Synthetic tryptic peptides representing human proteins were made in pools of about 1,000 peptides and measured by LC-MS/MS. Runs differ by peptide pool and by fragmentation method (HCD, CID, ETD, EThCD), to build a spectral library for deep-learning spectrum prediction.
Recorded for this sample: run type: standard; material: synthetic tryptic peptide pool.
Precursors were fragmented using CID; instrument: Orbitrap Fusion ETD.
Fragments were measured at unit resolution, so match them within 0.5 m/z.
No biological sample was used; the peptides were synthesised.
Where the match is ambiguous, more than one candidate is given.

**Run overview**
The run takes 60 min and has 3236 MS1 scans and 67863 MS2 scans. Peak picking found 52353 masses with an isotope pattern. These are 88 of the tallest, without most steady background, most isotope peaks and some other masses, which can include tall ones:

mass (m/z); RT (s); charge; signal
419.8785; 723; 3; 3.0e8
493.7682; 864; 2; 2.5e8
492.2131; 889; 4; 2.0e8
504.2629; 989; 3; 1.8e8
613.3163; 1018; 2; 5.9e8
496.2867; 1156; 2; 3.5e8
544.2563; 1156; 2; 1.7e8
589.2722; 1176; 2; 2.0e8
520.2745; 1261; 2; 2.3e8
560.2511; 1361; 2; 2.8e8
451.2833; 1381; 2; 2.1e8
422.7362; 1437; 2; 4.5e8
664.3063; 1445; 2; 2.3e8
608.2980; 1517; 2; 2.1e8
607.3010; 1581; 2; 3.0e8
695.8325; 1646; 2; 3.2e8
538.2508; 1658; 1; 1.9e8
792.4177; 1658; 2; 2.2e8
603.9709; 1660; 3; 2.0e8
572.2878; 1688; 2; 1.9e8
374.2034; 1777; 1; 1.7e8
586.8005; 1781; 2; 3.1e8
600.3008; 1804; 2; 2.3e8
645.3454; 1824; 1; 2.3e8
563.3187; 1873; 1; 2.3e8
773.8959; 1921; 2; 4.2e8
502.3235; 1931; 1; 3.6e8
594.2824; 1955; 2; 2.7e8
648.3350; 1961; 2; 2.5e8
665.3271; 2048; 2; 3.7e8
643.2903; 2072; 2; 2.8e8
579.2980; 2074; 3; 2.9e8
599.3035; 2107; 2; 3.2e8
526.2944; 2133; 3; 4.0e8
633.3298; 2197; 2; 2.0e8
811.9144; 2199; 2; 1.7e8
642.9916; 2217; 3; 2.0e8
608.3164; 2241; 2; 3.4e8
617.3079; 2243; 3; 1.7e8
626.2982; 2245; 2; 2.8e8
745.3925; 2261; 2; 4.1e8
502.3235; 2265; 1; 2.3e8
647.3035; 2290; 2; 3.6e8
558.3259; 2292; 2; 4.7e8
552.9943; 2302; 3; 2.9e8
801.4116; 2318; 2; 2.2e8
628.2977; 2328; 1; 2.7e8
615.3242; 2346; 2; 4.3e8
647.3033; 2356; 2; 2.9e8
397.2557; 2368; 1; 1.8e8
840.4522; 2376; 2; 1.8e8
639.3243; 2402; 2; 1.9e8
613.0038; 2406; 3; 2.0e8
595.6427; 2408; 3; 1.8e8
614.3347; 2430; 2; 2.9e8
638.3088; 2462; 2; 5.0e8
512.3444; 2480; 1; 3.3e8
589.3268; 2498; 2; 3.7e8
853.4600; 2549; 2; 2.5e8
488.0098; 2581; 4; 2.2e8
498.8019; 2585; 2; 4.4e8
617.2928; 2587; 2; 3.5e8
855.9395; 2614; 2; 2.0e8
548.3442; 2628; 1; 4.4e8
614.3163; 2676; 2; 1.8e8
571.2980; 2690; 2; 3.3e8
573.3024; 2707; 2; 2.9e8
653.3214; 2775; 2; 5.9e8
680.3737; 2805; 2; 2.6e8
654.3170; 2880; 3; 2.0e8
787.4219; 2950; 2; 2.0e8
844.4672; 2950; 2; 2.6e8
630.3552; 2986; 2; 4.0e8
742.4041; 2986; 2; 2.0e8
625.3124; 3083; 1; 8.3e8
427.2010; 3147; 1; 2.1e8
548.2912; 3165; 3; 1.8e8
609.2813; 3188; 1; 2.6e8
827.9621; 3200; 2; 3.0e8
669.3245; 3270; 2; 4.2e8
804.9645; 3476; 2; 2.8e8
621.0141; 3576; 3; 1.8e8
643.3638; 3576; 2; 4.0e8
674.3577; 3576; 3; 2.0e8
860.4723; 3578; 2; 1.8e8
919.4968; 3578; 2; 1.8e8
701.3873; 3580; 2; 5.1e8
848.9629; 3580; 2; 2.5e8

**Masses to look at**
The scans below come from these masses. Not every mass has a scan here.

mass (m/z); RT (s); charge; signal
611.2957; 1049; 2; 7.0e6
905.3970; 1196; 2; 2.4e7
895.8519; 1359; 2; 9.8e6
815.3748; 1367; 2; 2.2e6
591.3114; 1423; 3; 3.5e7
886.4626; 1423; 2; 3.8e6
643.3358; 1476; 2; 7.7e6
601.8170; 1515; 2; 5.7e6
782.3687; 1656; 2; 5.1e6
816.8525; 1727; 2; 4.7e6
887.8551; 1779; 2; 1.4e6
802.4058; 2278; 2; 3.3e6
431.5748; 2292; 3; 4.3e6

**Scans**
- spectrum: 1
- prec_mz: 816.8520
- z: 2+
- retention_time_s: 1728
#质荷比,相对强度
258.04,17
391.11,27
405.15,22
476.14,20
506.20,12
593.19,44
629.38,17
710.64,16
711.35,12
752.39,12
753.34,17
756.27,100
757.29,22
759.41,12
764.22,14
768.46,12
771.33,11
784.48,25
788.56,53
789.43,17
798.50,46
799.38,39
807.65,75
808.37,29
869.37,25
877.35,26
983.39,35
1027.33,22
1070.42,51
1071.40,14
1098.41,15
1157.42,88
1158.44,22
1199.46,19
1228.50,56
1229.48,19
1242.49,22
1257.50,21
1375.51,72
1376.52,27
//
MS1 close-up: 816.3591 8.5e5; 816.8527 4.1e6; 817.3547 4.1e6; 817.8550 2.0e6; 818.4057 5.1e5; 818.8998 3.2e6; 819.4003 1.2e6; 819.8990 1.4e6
Ranked matches:
#1 PC[Carbamidomethyl]FASSNIYSDSER (very strong)
Interpreted peaks: y3+ (391.11); y4+ (506.20); y5+ (593.19); y6+ (756.27); y7+ (869.37); y8+ (983.39); y9+ (1070.42); y10+ (1157.42); y11+ (1228.50); y12+ (1375.51); y13++ (768.46); b2+ (258.04); b3+ (405.15); b4+ (476.14); b7+ (764.22); b8+ (877.35); b11+ (1242.49); y13-H2O++ (759.41); prec-H2O++ (807.65); y6+ iso1 (757.29); y9+ iso1 (1071.40); y10+ iso1 (1158.44); y11+ iso1 (1229.48); y12+ iso1 (1376.52)

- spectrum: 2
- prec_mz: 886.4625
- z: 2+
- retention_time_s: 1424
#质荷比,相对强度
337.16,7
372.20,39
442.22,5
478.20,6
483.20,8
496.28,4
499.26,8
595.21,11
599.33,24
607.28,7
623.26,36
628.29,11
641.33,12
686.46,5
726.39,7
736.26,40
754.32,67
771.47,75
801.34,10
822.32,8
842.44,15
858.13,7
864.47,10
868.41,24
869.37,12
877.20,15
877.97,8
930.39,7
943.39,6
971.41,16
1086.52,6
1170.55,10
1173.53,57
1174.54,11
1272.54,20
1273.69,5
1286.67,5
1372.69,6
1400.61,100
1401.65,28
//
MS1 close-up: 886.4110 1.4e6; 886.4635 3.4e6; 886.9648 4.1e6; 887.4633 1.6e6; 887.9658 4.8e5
Ranked matches:
#1 TEVRSLGVESDVQPQK (very strong)
Interpreted peaks: y3+ (372.20); y5+ (599.33); y7+ (801.34); y8+ (930.39); y10+ (1086.52); y12+ (1286.67); y14++ (771.47); b6+ (686.46); b8+ (842.44); b9+ (971.41); b11+ (1173.53); b12+ (1272.54); b13+ (1400.61); y4-NH3+ (483.20); b7-NH3+ (726.39); a9+ (943.39); a13+ (1372.69); prec-H2O++ (877.20); b11+ iso1 (1174.54); b12+ iso1 (1273.69); b13+ iso1 (1401.65)

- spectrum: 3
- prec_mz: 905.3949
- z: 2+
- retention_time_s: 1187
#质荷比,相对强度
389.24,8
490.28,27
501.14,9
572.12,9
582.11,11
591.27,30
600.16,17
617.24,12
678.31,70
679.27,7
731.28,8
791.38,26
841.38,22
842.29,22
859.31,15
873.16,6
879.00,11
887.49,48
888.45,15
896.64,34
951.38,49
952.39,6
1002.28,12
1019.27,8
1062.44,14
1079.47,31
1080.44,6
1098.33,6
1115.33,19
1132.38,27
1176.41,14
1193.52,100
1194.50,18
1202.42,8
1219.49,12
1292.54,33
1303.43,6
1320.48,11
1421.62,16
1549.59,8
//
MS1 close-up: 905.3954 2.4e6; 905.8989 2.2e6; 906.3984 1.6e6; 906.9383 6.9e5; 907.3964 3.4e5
Ranked matches:
#1 GGC[Carbamidomethyl]NEVNQC[Carbamidomethyl]LSTTQNK (very strong)
Interpreted peaks: y4+ (490.28); y5+ (591.27); y6+ (678.31); y7+ (791.38); y8+ (951.38); y9+ (1079.47); y10+ (1193.52); y11+ (1292.54); y12+ (1421.62); b6+ (617.24); b7+ (731.28); b8+ (859.31); b9+ (1019.27); b10+ (1132.38); b11+ (1219.49); b12+ (1320.48); b14+ (1549.59); y9-NH3+ (1062.44); y10-NH3+ (1176.41); b5-NH3+ (501.14); b6-NH3+ (600.16); b8-H2O+ (841.38); b8-NH3+ (842.29); b9-NH3+ (1002.28); b10-NH3+ (1115.33); b11-NH3+ (1202.42); b12-NH3+ (1303.43); y3+ or b4+ (389.24); prec-H2O++ (896.64); y6+ iso1 (679.27); y8+ iso1 (952.39); y9+ iso1 (1080.44); y10+ iso1 (1194.50)

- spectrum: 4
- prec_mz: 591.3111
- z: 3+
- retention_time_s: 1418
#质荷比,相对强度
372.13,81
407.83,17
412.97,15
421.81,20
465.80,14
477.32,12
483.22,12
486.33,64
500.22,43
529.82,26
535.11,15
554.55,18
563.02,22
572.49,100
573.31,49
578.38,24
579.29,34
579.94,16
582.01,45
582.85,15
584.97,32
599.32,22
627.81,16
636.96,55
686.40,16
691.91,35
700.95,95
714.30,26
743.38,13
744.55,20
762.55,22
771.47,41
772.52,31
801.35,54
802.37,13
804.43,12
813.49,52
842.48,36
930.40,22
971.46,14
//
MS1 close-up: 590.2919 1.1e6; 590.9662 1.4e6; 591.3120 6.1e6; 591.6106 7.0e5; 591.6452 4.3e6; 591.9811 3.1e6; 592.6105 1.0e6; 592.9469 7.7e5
Same neutral mass as scan 2, in a different charge state and at about the same time. Shared peaks include scan 2's b6+, b8+, b9+, y3+, y5+, y7+, y8+ and y14++.
Ranked matches:
#1 TEVRSLGVESDVQPQK (very strong)
Interpreted peaks: y3+ (372.13); y4+ (500.22); y5+ (599.32); y6+ (714.30); y7+ (801.35); y8+ (930.40); y8++ (465.80); y14++ (771.47); b6+ (686.40); b7+ (743.38); b8+ (842.48); b8++ (421.81); b9+ (971.46); b9++ (486.33); b10++ (529.82); b12++ (636.96); b13++ (700.95); b15++ (813.49); y4-NH3+ (483.22); y14-H2O++ (762.55); b9-H2O++ (477.32); b11-H2O++ (578.38); b12-H2O++ (627.81); b13-H2O++ (691.91); b15-H2O++ (804.43); y7+ iso1 (802.37)

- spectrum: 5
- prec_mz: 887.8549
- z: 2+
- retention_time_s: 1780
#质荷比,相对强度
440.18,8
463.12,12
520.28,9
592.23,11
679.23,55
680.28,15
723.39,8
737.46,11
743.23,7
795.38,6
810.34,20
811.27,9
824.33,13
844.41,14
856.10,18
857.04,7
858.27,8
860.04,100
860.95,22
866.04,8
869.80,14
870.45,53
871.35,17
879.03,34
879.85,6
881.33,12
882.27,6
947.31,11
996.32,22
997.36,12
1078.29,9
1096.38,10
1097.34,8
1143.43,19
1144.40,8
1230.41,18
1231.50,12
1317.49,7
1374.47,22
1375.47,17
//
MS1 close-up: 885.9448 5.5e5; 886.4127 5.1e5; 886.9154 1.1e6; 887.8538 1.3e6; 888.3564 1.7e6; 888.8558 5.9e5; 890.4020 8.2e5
Ranked matches:
#1 EGDVGSSFDAMSEQC[Carbamidomethyl]R (very strong)
Interpreted peaks: y3+ (463.12); y4+ (592.23); y5+ (679.23); y6+ (810.34); y7+ (881.33); y8+ (996.32); y9+ (1143.43); y10+ (1230.41); y11+ (1317.49); y12+ (1374.47); y13++ (737.46); b11+ (1096.38); b5-H2O+ (440.18); b10-H2O+ (947.31); b11-H2O+ (1078.29); prec-H2O++ (879.03); y5+ iso1 (680.28); y6+ iso1 (811.27); y7+ iso1 (882.27); y8+ iso1 (997.36); b11+ iso1 (1097.34); y9+ iso1 (1144.40); y10+ iso1 (1231.50); y12+ iso1 (1375.47)

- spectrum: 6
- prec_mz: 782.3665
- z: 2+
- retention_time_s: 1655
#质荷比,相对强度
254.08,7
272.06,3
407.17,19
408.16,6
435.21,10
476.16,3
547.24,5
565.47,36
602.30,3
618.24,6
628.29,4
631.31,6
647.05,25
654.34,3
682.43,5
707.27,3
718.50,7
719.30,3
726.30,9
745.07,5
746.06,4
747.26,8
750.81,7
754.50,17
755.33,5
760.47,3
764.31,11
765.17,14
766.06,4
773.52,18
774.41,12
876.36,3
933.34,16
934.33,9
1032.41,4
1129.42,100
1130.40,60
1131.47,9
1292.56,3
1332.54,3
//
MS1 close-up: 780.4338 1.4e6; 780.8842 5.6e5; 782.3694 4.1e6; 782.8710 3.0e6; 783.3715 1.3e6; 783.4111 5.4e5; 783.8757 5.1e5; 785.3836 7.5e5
Ranked matches:
#1 LSAYPVGEEAAEDGR (very strong)
Interpreted peaks: y4+ (476.16); y5+ (547.24); y6+ (618.24); y7+ (747.26); y8+ (876.36); y9+ (933.34); y10+ (1032.41); y11+ (1129.42); y11++ (565.47); y12+ (1292.56); y12++ (647.05); y13++ (682.43); y14++ (726.30); b3+ (272.06); b4+ (435.21); b6+ (631.31); b13+ (1332.54); b3-H2O+ (254.08); a4+ (407.17); prec-H2O++ (773.52); y9+ iso1 (934.33); y11+ iso1 (1130.40)

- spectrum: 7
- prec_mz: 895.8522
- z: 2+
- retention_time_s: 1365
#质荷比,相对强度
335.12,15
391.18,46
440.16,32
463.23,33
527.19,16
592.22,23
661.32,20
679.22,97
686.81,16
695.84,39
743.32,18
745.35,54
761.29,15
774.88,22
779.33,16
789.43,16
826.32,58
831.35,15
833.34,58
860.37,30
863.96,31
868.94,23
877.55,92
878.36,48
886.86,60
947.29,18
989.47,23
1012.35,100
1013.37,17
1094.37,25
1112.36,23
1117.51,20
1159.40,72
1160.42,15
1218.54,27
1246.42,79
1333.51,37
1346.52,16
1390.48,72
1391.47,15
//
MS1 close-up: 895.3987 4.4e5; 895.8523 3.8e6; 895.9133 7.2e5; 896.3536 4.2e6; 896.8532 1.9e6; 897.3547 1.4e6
Relative to scan 5, this peptide measures about 15.99 Da heavier. Shared peaks include that scan's y3+, y4+ and y5+. Moved by the same mass: scan 5's b11+ to 1112.36, y6+ to 826.32, y8+ to 1012.35, y9+ to 1159.40, y10+ to 1246.42.
Ranked matches:
#1 EGDVGSSFDAM[Oxidation]SEQC[Carbamidomethyl]R (very strong)
Interpreted peaks: y2+ (335.12); y3+ (463.23); y4+ (592.22); y5+ (679.22); y6+ (826.32); y8+ (1012.35); y9+ (1159.40); y10+ (1246.42); y11+ (1333.51); y12+ (1390.48); y12++ (695.84); y13++ (745.35); y15++ (831.35); b8+ (779.33); b11+ (1112.36); y5-H2O+ (661.32); y12-H2O++ (686.81); b5-H2O+ (440.16); b6-H2O+ (527.19); b8-H2O+ (761.29); b10-H2O+ (947.29); b11-H2O+ (1094.37); prec-H2O++ (886.86); y8+ iso1 (1013.37); y9+ iso1 (1160.42); y12+ iso1 (1391.47)

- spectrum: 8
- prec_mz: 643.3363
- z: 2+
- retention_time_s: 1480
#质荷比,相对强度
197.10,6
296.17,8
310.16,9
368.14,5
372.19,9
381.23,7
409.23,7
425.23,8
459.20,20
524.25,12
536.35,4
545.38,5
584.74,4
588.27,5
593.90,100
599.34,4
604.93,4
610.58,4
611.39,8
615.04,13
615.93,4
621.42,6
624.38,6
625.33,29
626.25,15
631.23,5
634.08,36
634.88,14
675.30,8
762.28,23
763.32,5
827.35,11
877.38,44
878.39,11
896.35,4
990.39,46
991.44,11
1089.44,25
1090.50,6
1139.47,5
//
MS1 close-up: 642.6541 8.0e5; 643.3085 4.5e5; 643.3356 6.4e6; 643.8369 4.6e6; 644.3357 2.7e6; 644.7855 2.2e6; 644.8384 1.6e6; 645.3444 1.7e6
Ranked matches:
#1 VPVLDSSESPQK (very strong)
Interpreted peaks: y3+ (372.19); y4+ (459.20); y5+ (588.27); y6+ (675.30); y7+ (762.28); y8+ (877.38); y9+ (990.39); y10+ (1089.44); y10++ (545.38); y11++ (593.90); b2+ (197.10); b3+ (296.17); b4+ (409.23); b5+ (524.25); b6+ (611.39); b8+ (827.35); b11+ (1139.47); y10-H2O++ (536.35); y11-H2O++ (584.74); b9-H2O+ (896.35); a4+ (381.23); prec-H2O++ (634.08); y7+ iso1 (763.32); y8+ iso1 (878.39); y9+ iso1 (991.44); y10+ iso1 (1090.50)

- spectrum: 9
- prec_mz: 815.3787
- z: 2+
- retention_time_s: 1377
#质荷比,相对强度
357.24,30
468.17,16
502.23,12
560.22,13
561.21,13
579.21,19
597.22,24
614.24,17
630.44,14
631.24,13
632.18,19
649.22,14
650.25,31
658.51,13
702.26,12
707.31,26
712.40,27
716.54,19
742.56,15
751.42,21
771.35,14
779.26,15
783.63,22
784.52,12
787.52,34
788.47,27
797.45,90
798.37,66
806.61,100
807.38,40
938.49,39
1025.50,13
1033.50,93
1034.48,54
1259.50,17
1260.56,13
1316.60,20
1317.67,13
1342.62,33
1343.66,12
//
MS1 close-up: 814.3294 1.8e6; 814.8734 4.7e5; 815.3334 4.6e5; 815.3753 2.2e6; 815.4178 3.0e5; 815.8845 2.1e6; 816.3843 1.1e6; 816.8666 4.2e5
Ranked matches: unidentified

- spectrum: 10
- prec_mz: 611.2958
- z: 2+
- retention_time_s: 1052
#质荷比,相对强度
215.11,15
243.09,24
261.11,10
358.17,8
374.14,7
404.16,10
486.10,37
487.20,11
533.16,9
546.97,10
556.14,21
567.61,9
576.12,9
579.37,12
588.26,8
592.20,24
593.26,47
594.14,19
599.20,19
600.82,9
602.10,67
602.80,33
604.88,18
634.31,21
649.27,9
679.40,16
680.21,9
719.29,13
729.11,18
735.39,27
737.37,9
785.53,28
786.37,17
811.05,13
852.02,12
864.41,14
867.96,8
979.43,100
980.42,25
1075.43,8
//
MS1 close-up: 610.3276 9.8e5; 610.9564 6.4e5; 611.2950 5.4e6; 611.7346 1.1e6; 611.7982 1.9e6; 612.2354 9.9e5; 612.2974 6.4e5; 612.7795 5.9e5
Ranked matches:
#1 LEDETTESAVK (very strong)
Interpreted peaks: y4+ (404.16); y5+ (533.16); y6+ (634.31); y7+ (735.39); y8+ (864.41); y9+ (979.43); b2+ (243.09); b3+ (358.17); b4+ (487.20); b5+ (588.26); b10+ (1075.43); a2+ (215.11); prec-H2O++ (602.10); y9+ iso1 (980.42)

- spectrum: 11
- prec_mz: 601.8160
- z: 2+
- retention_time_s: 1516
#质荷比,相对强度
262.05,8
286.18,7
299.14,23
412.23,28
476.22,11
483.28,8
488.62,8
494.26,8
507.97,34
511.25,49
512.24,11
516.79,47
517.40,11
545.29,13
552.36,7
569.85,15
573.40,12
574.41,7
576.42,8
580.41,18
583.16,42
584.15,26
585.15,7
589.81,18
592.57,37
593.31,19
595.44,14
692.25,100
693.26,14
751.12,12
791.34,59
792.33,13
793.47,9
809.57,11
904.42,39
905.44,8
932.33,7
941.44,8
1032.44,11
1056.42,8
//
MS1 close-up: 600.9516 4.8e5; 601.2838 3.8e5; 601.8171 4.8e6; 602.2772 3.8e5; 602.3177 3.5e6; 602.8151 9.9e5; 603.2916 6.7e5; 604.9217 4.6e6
Ranked matches:
#1 VAQLVSEDVDK (very strong)
Interpreted peaks: y2+ (262.05); y4+ (476.22); y6+ (692.25); y7+ (791.34); y8+ (904.42); y9+ (1032.44); y9++ (516.79); y10++ (552.36); b3+ (299.14); b4+ (412.23); b5+ (511.25); b9+ (941.44); b10+ (1056.42); y9-H2O++ (507.97); b5-NH3+ (494.26); a5+ (483.28); prec-H2O++ (592.57); b5+ iso1 (512.24); y6+ iso1 (693.26); y7+ iso1 (792.33); y8+ iso1 (905.44)

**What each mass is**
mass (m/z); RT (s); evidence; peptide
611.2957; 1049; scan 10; LEDETTESAVK
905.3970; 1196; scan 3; GGC[Carbamidomethyl]NEVNQC[Carbamidomethyl]LSTTQNK
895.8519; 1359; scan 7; EGDVGSSFDAM[Oxidation]SEQC[Carbamidomethyl]R
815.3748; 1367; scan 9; unknown
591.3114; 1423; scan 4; TEVRSLGVESDVQPQK
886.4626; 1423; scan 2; TEVRSLGVESDVQPQK
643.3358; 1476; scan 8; VPVLDSSESPQK
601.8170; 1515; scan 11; VAQLVSEDVDK
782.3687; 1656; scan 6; LSAYPVGEEAAEDGR
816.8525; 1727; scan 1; PC[Carbamidomethyl]FASSNIYSDSER
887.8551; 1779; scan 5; EGDVGSSFDAMSEQC[Carbamidomethyl]R
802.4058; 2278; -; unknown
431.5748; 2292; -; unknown